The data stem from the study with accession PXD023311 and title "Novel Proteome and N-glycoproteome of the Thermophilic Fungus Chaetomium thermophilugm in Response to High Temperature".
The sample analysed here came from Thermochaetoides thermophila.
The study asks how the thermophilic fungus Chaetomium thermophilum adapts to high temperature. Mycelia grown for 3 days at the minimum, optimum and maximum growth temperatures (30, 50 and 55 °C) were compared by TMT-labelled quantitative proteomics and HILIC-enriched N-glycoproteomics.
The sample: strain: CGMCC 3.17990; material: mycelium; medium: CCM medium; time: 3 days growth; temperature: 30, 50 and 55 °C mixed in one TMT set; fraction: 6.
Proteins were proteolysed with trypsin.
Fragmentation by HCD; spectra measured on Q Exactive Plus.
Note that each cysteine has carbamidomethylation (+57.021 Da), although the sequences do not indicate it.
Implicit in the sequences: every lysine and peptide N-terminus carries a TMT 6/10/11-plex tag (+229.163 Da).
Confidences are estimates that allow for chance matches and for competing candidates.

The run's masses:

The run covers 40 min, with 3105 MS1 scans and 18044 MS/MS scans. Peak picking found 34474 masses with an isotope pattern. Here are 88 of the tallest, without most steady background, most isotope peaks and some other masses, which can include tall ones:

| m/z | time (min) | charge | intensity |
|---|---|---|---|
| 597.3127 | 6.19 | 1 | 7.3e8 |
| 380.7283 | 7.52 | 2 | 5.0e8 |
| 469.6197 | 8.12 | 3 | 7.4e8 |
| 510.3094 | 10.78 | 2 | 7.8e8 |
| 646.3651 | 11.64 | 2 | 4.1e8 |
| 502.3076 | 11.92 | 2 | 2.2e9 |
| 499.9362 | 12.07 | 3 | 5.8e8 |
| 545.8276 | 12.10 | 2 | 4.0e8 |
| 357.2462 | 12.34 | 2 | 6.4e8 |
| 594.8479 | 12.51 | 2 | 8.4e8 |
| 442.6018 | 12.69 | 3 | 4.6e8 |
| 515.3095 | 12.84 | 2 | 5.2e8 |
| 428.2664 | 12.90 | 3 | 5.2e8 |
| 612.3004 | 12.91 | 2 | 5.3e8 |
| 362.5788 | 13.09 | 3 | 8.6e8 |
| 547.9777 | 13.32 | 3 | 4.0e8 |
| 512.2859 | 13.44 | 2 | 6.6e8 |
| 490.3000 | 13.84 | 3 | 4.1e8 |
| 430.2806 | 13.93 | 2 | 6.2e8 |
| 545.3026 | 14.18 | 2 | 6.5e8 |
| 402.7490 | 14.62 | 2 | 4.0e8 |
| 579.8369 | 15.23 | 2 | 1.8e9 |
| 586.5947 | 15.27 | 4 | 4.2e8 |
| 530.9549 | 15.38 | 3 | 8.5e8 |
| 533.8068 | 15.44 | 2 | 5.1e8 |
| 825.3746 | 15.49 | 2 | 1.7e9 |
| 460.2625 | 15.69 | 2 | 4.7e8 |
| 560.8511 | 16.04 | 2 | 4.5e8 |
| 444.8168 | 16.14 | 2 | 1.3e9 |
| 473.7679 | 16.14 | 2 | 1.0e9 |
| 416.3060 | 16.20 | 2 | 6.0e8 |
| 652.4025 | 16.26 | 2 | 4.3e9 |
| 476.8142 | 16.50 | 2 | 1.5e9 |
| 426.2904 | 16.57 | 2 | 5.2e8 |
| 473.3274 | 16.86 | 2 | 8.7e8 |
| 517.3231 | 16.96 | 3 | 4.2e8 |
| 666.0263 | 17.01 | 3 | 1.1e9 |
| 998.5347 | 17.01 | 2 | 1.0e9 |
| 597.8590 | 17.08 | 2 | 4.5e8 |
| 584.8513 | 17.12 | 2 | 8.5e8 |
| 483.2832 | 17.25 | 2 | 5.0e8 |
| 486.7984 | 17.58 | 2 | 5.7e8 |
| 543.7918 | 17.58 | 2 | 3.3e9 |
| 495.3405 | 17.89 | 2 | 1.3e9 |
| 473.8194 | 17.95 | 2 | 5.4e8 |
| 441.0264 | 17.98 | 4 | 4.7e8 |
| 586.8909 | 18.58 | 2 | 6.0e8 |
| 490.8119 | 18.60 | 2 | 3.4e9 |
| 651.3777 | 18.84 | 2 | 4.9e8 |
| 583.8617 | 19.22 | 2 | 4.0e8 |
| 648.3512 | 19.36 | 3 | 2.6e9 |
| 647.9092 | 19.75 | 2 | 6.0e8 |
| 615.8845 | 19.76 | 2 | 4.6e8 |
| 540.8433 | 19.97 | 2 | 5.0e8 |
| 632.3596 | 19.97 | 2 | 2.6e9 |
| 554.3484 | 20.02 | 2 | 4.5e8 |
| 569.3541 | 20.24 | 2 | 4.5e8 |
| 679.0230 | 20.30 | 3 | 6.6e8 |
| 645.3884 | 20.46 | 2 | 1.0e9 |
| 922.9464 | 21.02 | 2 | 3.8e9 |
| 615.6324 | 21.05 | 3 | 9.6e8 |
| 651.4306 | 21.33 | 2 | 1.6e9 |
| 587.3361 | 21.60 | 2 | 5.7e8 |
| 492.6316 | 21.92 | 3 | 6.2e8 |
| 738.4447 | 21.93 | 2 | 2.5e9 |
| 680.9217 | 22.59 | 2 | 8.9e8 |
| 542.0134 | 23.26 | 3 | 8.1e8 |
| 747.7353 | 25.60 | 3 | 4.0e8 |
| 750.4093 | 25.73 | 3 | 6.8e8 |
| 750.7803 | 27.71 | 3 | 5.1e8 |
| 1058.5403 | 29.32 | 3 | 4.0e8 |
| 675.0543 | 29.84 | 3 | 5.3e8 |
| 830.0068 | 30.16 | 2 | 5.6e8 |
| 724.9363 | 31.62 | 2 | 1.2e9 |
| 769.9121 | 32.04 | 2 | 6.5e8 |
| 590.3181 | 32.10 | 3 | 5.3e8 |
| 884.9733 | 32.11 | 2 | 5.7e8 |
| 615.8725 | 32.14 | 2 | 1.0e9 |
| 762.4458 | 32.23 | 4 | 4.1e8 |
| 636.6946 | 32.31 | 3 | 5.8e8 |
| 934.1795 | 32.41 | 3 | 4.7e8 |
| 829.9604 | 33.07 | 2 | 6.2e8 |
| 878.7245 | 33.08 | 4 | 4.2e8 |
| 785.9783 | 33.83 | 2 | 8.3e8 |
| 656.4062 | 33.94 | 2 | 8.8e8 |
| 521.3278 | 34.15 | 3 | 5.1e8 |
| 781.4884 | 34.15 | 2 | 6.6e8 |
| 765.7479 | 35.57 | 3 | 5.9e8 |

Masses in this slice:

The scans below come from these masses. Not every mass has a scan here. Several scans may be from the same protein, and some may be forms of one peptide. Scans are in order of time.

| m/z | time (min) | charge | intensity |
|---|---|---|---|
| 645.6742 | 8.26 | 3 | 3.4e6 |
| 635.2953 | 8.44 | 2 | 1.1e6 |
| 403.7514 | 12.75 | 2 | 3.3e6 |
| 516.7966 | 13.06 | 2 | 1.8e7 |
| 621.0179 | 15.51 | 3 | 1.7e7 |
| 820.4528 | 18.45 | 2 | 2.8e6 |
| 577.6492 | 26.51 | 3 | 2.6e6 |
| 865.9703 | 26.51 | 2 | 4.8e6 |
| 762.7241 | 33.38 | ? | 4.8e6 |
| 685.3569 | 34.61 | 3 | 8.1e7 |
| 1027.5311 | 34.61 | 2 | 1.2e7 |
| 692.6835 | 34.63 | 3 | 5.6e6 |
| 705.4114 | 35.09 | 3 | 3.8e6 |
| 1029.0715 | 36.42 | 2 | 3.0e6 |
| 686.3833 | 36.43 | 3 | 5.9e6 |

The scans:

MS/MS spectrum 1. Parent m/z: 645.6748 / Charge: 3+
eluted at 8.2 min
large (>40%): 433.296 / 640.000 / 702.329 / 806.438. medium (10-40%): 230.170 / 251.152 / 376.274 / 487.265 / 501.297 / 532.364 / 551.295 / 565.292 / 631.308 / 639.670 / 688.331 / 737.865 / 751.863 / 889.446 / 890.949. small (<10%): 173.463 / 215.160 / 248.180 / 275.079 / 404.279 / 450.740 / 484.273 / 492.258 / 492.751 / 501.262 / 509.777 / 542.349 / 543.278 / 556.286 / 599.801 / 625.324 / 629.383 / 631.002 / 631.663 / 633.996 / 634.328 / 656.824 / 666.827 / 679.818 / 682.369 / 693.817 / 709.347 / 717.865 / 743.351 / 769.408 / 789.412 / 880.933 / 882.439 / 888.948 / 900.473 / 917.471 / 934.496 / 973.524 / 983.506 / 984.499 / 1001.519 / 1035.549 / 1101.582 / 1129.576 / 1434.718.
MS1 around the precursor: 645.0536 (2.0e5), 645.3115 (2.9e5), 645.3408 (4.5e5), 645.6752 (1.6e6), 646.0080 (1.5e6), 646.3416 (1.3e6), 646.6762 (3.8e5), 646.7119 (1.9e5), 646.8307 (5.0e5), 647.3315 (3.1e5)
Identified fragments: 376.274 = y1+; 433.296 = y2+; 532.364 = y3+; 806.438 = y5+; 934.496 = y6+; 1035.549 = y7+; 1434.718 = y11+; 717.865 = y11++; 501.297 = b2+; 251.152 = b2++; 900.473 = b6+; 450.740 = b6++; 1001.519 = b7+; 501.262 = b7++; 1129.576 = b8+; 565.292 = b8++; 702.329 = b10++; 751.863 = b11++; 629.383 = y4-NH3+; 789.412 = y5-NH3+; 917.471 = y6-NH3+; 709.347 = y11-NH3++; 484.273 = b2-NH3+; 682.369 = b4-NH3+; 769.408 = b5-NH3+; 983.506 = b7-H2O+; 984.499 = b7-NH3+; 492.258 = b7-H2O++; 492.751 = b7-NH3++; 556.286 = b8-H2O++; 693.817 = b10-NH3++; 743.351 = b11-NH3++; 973.524 = a7+; 1101.582 = a8+; 639.670 = parent-H2O+++; 640.000 = parent-NH3+++; 275.079 = internal CN; 230.170 = intact tag
Possible peptides:
1. RDPTSNTQCNVGK | 99%
From: Oxidoreductase-like protein (CTHT_0050220, G0SBG8, Chaetomium thermophilum)

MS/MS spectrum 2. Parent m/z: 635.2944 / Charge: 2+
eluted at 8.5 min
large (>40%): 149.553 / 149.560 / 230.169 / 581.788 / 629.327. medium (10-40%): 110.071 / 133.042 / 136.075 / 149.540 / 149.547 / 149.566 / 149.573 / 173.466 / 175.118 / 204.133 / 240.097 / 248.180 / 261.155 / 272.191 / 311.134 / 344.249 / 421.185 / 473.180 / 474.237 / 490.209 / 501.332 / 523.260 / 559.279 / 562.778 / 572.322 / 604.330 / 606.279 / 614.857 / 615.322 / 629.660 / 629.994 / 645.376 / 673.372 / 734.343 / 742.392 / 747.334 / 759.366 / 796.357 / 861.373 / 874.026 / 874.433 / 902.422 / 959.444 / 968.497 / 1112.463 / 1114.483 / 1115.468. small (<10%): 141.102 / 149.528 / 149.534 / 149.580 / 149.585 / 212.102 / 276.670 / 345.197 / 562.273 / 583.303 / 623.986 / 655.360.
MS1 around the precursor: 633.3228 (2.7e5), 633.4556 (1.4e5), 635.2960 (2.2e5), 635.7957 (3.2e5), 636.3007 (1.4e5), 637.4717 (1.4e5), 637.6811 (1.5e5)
Identified fragments: nothing assigned
Possible peptides: not identified

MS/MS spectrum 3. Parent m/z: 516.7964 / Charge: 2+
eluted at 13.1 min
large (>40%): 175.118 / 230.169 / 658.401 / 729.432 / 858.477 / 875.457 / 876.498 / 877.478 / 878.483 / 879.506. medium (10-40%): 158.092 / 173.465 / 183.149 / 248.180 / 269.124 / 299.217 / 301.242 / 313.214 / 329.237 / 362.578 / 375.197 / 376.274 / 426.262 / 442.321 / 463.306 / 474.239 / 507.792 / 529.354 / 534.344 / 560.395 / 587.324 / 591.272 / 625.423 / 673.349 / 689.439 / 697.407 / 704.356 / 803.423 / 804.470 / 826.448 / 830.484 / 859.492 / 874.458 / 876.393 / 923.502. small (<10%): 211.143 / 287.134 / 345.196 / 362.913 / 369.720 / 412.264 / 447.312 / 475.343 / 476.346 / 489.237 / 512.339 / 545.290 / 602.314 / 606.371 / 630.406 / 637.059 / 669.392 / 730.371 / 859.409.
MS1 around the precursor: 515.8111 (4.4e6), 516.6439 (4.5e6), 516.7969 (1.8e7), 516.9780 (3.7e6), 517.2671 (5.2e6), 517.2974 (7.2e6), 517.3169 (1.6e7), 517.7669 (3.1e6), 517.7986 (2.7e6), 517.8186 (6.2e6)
Identified fragments: 175.118 = y1+; 375.197 = y3+; 591.272 = y5+; 704.356 = y6+; 329.237 = b1+; 442.321 = b2+; 529.354 = b3+; 658.401 = b4+; 729.432 = b5+; 858.477 = b6+; 158.092 = y1-NH3+; 287.134 = y2-NH3+; 301.242 = a1+; 830.484 = a6+; 507.792 = parent-H2O++; 230.169 = intact tag
Possible peptides:
1. VLSEAER | 99%
From: RNA-binding protein VTS1 (CTHT_0027430, G0S749, Chaetomium thermophilum)

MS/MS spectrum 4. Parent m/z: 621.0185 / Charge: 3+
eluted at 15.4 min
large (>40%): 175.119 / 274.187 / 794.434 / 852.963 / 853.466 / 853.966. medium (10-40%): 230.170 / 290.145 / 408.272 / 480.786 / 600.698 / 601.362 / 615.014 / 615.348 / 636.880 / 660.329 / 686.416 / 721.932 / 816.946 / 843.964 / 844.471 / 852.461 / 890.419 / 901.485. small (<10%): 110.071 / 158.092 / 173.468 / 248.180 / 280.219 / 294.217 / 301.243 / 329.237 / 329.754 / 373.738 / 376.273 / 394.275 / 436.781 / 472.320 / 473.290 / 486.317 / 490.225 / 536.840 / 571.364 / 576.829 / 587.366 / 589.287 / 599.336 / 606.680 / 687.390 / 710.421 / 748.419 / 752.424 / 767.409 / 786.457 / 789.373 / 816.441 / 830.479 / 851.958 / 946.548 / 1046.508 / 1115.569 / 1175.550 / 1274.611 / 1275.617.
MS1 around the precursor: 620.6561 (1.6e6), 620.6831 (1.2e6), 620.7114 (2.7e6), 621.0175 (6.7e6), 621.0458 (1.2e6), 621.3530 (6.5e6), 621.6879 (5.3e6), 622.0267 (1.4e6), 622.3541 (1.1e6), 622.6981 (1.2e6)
Identified fragments: 175.119 = y1+; 290.145 = y2+; 490.225 = y4+; 589.287 = y5+; 660.329 = y6+; 789.373 = y7+; 890.419 = y8+; 1046.508 = y10+; 1175.550 = y11+; 1274.611 = y12+; 294.217 = b1++; 408.272 = b3++; 436.781 = b4++; 486.317 = b5++; 536.840 = b6++; 601.362 = b7++; 636.880 = b8++; 686.416 = b9++; 721.932 = b10++; 786.457 = b11++; 843.964 = b12++; 158.092 = y1-NH3+; 615.014 = parent-H2O+++; 615.348 = parent-NH3+++; 230.170 = intact tag; 844.471 = b12++ 13C; 1275.617 = y12+ 13C
Possible peptides:
1. KVEGVTEAVAEDR | 99%
From: Cytochrome b561 domain-containing protein (CTHT_0026070, G0S6A6, Chaetomium thermophilum)

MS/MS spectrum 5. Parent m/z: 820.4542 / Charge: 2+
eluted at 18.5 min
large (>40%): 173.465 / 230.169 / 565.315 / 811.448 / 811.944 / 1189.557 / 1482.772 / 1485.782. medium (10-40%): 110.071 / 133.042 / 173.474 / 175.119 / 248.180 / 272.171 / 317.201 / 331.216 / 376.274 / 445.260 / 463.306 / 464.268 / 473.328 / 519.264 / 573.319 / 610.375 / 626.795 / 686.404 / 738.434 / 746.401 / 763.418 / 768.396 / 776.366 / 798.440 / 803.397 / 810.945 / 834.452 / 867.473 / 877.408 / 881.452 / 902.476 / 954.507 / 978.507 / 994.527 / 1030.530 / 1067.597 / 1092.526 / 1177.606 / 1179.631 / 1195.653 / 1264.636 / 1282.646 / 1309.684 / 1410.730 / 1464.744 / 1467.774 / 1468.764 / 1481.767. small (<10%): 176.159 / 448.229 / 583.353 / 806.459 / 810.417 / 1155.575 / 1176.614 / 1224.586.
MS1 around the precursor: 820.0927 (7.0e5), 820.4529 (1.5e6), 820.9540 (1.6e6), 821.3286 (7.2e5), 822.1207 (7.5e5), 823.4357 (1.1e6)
Identified fragments: 376.274 = y1+; 463.306 = y2+; 610.375 = y3+; 738.434 = y4+; 867.473 = y5+; 954.507 = y6+; 1067.597 = y7+; 1195.653 = y8+; 1309.684 = y9+; 331.216 = b1+; 445.260 = b2+; 573.319 = b3+; 686.404 = b4+; 902.476 = b6+; 1030.530 = b7+; 1177.606 = b8+; 1264.636 = b9+; 811.448 = parent-H2O++; 811.944 = parent-NH3++; 230.169 = intact tag
Possible peptides:
1. TNQLSEQFSK | 99%
From: Oxidoreductase-like protein (CTHT_0050220, G0SBG8, Chaetomium thermophilum)

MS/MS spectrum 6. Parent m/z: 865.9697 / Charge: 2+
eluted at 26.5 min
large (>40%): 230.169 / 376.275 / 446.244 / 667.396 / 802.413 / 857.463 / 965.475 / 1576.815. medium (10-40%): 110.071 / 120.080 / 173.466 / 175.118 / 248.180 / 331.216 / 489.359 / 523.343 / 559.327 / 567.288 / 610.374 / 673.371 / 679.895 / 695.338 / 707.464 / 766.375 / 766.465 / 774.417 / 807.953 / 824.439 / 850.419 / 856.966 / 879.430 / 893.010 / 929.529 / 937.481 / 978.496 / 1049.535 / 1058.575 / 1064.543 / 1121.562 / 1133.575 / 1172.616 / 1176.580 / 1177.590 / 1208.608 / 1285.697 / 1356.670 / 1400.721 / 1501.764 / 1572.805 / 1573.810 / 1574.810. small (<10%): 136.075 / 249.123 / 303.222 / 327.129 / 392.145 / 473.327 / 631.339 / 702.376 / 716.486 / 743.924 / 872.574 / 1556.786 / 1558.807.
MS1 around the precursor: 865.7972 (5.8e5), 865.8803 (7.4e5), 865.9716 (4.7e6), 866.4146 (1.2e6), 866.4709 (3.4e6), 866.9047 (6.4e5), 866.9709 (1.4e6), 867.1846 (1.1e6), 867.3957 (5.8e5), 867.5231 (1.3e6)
Identified fragments: 376.275 = y1+; 523.343 = y2+; 610.374 = y3+; 667.396 = y4+; 766.465 = y5+; 929.529 = y6+; 1058.575 = y7+; 1172.616 = y8+; 1285.697 = y9+; 1400.721 = y10+; 331.216 = b1+; 446.244 = b2+; 559.327 = b3+; 673.371 = b4+; 802.413 = b5+; 965.475 = b6+; 1064.543 = b7+; 1121.562 = b8+; 303.222 = a1+; 774.417 = a5+; 937.481 = a6+; 856.966 = parent-H2O++; 857.463 = parent-NH3++; 120.080 = F immonium; 136.075 = Y immonium; 230.169 = intact tag
Possible peptides:
1. TDLNEYVGSFK | 99%
From: Arsenite methyltransferase (CTHT_0041800, G0SAC6, Chaetomium thermophilum)

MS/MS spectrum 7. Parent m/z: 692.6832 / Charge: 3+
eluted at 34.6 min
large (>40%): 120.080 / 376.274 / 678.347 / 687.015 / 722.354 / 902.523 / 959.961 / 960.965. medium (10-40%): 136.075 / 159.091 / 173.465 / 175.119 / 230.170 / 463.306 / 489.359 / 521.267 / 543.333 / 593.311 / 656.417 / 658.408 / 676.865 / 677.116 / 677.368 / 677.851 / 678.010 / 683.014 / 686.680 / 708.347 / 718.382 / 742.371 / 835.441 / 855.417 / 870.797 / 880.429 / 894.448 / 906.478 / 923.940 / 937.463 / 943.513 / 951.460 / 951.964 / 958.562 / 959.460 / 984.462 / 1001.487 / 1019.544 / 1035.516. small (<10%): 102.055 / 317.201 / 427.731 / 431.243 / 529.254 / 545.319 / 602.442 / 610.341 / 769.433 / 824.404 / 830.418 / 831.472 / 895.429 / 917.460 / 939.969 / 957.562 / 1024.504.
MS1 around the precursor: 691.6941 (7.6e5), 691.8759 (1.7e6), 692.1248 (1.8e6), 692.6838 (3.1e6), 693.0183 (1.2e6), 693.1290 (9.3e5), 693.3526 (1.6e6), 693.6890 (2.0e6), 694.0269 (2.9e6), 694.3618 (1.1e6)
Identified fragments: 175.119 = y1+; 718.382 = y6+; 831.472 = y7+; 1019.544 = y9+; 677.851 = y12++; 742.371 = y13++; 880.429 = y15++; 317.201 = b1+; 593.311 = b3+; 722.354 = b4+; 835.441 = b5+; 906.478 = b6+; 686.680 = parent-H2O+++; 687.015 = parent-NH3+++; 102.055 = E immonium; 120.080 = F immonium; 230.170 = intact tag; 678.347 = y12++ 13C
Possible peptides:
1. SFEELAESTLSTLQNR + a sodium ion in place of a proton (+21.982 Da) (site open) | 90%
From: G domain-containing protein (CTHT_0071850, G0SFR6, Chaetomium thermophilum)

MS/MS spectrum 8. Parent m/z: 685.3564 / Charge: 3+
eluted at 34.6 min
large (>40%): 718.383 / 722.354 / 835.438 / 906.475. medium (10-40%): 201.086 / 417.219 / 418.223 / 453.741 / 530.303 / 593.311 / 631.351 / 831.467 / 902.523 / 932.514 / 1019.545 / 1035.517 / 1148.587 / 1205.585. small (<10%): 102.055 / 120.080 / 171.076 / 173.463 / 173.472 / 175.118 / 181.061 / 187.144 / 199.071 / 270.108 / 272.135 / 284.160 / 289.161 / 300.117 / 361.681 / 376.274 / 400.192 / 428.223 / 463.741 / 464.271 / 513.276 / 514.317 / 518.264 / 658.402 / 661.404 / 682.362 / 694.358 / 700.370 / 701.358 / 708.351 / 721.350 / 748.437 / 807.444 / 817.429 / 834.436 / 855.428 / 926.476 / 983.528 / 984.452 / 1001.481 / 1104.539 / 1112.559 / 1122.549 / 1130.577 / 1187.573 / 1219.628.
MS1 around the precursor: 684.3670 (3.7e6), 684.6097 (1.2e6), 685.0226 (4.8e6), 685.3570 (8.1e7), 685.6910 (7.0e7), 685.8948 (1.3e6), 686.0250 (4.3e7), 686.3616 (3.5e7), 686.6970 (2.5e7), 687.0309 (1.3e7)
Compared with scan 7, the neutral mass is about 21.98 Da lighter. Shared peaks include scan 7's b3+, b4+, b5+, b6+, y1+, y6+, y7+ and y9+.
Identified fragments: 175.118 = y1+; 289.161 = y2+; 417.219 = y3+; 530.303 = y4+; 631.351 = y5+; 718.383 = y6+; 831.467 = y7+; 932.514 = y8+; 1019.545 = y9+; 1148.587 = y10+; 1219.628 = y11+; 464.271 = b2+; 593.311 = b3+; 722.354 = b4+; 835.438 = b5+; 906.475 = b6+; 1035.517 = b7+; 1122.549 = b8+; 272.135 = y2-NH3+; 400.192 = y3-NH3+; 513.276 = y4-NH3+; 700.370 = y6-H2O+; 701.358 = y6-NH3+; 1130.577 = y10-H2O+; 817.429 = b5-H2O+; 1104.539 = b8-H2O+; 1205.585 = b9-H2O+; 694.358 = a4+; 807.444 = a5+; 201.086 = internal AE; 102.055 = E immonium; 120.080 = F immonium
Possible peptides:
1. SFEELAESTLSTLQNR | 99%
From: G domain-containing protein (CTHT_0071850, G0SFR6, Chaetomium thermophilum)

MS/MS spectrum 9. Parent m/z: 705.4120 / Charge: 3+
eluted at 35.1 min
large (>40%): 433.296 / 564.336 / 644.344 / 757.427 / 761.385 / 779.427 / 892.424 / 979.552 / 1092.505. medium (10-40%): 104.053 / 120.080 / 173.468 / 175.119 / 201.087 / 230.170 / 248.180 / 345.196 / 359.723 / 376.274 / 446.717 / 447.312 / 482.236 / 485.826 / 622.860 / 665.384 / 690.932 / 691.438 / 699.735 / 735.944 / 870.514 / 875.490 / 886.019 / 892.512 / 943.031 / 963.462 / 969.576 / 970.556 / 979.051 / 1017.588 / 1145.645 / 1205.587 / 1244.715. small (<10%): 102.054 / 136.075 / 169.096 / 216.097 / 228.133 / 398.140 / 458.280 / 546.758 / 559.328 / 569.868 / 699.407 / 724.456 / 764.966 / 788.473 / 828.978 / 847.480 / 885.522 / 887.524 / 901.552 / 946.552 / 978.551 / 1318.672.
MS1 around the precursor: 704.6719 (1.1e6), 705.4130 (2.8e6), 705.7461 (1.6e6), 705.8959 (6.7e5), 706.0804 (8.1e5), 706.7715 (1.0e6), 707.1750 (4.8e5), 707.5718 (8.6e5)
Identified fragments: 175.119 = y1+; 359.723 = y4++; 847.480 = y5+; 946.552 = y6+; 1017.588 = y7+; 1145.645 = y8+; 1244.715 = y9+; 622.860 = y9++; 735.944 = y11++; 828.978 = y13++; 885.522 = y14++; 345.196 = b1+; 458.280 = b2+; 644.344 = b4+; 757.427 = b5+; 870.514 = b6+; 969.576 = b7+; 970.556 = b14++; 699.407 = parent-H2O+++; 699.735 = parent-NH3+++; 102.054 = E immonium; 230.170 = intact tag; 886.019 = y14++ 13C
Possible peptides:
1. DIADLIVQAVEKGER | 99%
From: G domain-containing protein (CTHT_0071850, G0SFR6, Chaetomium thermophilum)

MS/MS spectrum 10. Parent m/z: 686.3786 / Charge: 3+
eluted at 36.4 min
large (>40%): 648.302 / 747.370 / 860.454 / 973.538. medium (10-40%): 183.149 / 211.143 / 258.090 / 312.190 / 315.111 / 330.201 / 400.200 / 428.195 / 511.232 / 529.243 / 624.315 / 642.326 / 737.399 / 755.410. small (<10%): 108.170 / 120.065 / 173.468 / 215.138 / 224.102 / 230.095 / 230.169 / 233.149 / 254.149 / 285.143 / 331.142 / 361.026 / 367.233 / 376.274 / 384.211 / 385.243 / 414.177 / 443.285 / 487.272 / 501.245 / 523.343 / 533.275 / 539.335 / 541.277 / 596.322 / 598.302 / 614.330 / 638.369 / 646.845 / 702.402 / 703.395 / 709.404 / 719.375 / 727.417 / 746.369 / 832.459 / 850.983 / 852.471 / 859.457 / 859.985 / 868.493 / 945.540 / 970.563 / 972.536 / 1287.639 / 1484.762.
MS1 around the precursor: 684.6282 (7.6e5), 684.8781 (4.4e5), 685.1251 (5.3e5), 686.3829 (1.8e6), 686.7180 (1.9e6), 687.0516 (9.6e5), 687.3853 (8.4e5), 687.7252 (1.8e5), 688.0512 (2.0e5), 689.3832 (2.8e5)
Identified fragments: 120.065 = y1+; 233.149 = y2+; 330.201 = y3+; 443.285 = y4+; 533.275 = b3+; 648.302 = b4+; 747.370 = b5+; 860.454 = b6+; 973.538 = b7+; 1287.639 = b10+; 215.138 = y2-H2O+; 312.190 = y3-H2O+; 719.375 = a5+; 832.459 = a6+; 945.540 = a7+; 183.149 = internal LP-CO; 211.143 = internal LP; 230.095 = internal PC-CO; 258.090 = internal PC; 315.111 = internal PCG; 331.142 = internal CGL; 385.243 = internal GLTI; 428.195 = internal LPCG; 529.243 = internal PCGLT; 642.326 = internal PCGLTI; 230.169 = intact tag
Possible peptides:
1. STDDVILPCGLTILPLT | 90%
From: G domain-containing protein (CTHT_0071850, G0SFR6, Chaetomium thermophilum)

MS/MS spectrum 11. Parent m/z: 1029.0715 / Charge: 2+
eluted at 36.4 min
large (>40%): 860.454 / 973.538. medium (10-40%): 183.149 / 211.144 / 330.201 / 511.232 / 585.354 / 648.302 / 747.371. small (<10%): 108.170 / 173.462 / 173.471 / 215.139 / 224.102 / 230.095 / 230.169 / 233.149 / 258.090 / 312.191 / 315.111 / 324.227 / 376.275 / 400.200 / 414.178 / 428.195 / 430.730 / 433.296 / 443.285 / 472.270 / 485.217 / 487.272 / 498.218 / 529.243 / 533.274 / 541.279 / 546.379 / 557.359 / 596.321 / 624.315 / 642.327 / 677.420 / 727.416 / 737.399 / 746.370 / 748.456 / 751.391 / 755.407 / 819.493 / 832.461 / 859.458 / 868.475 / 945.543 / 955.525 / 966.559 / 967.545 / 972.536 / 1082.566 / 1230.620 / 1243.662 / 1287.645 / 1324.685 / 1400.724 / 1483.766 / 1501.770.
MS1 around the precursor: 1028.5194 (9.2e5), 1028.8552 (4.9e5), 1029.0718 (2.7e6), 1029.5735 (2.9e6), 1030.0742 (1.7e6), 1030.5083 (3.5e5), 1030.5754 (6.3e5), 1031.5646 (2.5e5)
The same neutral mass as scan 10, in a different charge state and at about the same time. Recurring here: scan 10's b4+, b5+, b6+, b7+, b10+, y2+, y3+ and y4+.
Identified fragments: 233.149 = y2+; 330.201 = y3+; 443.285 = y4+; 533.274 = b3+; 648.302 = b4+; 747.371 = b5+; 860.454 = b6+; 973.538 = b7+; 1230.620 = b9+; 1287.645 = b10+; 1400.724 = b11+; 1501.770 = b12+; 215.139 = y2-H2O+; 312.191 = y3-H2O+; 955.525 = b7-H2O+; 1483.766 = b12-H2O+; 832.461 = a6+; 945.543 = a7+; 183.149 = internal LP-CO; 211.144 = internal LP; 230.095 = internal PC-CO; 258.090 = internal PC; 315.111 = internal PCG; 324.227 = internal ILP; 428.195 = internal LPCG; 529.243 = internal PCGLT; 642.327 = internal PCGLTI; 230.169 = intact tag
Possible peptides:
1. STDDVILPCGLTILPLT | 99%
From: G domain-containing protein (CTHT_0071850, G0SFR6, Chaetomium thermophilum)
Probable second peptide in the scan: GGGALPGEVDLEQDWSYNFAAMLGK, 3+, precursor 1028.52. Ions: 376.275 = y1+; 433.296 = y2+; 472.270 = b4+; 546.379 = y3+; 585.354 = b5+; 677.420 = y4+; 748.456 = y5+; 819.493 = y6+; 868.475 = b8+; 966.559 = y7+; 1082.566 = b10+; 1243.662 = y9+; 1324.685 = b12+

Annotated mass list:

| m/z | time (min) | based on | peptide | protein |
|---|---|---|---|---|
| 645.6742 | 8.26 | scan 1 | RDPTSNTQCNVGK | Oxidoreductase-like protein (G0SBG8) |
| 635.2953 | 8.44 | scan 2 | unknown | - |
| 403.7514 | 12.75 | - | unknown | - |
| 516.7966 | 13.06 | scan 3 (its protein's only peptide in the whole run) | VLSEAER | RNA-binding protein VTS1 (G0S749) (rests on one peptide) |
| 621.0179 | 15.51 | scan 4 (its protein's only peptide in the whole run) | KVEGVTEAVAEDR | Cytochrome b561 domain-containing protein (G0S6A6) (rests on one peptide) |
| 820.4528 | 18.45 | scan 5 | TNQLSEQFSK | Oxidoreductase-like protein (G0SBG8) |
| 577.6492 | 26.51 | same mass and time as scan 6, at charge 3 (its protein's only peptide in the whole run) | TDLNEYVGSFK | Arsenite methyltransferase (G0SAC6) (rests on one peptide) |
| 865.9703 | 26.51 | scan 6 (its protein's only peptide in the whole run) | TDLNEYVGSFK | Arsenite methyltransferase (G0SAC6) (rests on one peptide) |
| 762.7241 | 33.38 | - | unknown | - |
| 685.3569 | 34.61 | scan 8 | SFEELAESTLSTLQNR | G domain-containing protein (G0SFR6) |
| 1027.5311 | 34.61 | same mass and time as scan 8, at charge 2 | SFEELAESTLSTLQNR | G domain-containing protein (G0SFR6) |
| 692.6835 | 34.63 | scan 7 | SFEELAESTLSTLQNR and a sodium ion in place of a proton (+21.982 Da), position not fixed by the fragments | G domain-containing protein (G0SFR6) |
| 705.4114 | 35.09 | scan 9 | DIADLIVQAVEKGER | G domain-containing protein (G0SFR6) |
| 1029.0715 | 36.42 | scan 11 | STDDVILPCGLTILPLT | G domain-containing protein (G0SFR6) |
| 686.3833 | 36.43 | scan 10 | STDDVILPCGLTILPLT | G domain-containing protein (G0SFR6) |

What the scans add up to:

- Scans 1 and 5: 2 peptides of Oxidoreductase-like protein (CTHT_0050220, G0SBG8, Chaetomium thermophilum). These scans cover residues 281-293 and 565-574 of its 883 residues.
- Scans 7, 8, 9, 10 and 11: 3 peptides of G domain-containing protein (CTHT_0071850, G0SFR6, Chaetomium thermophilum). These scans cover residues 226-241, 449-463 and 505-521 of its 521 residues.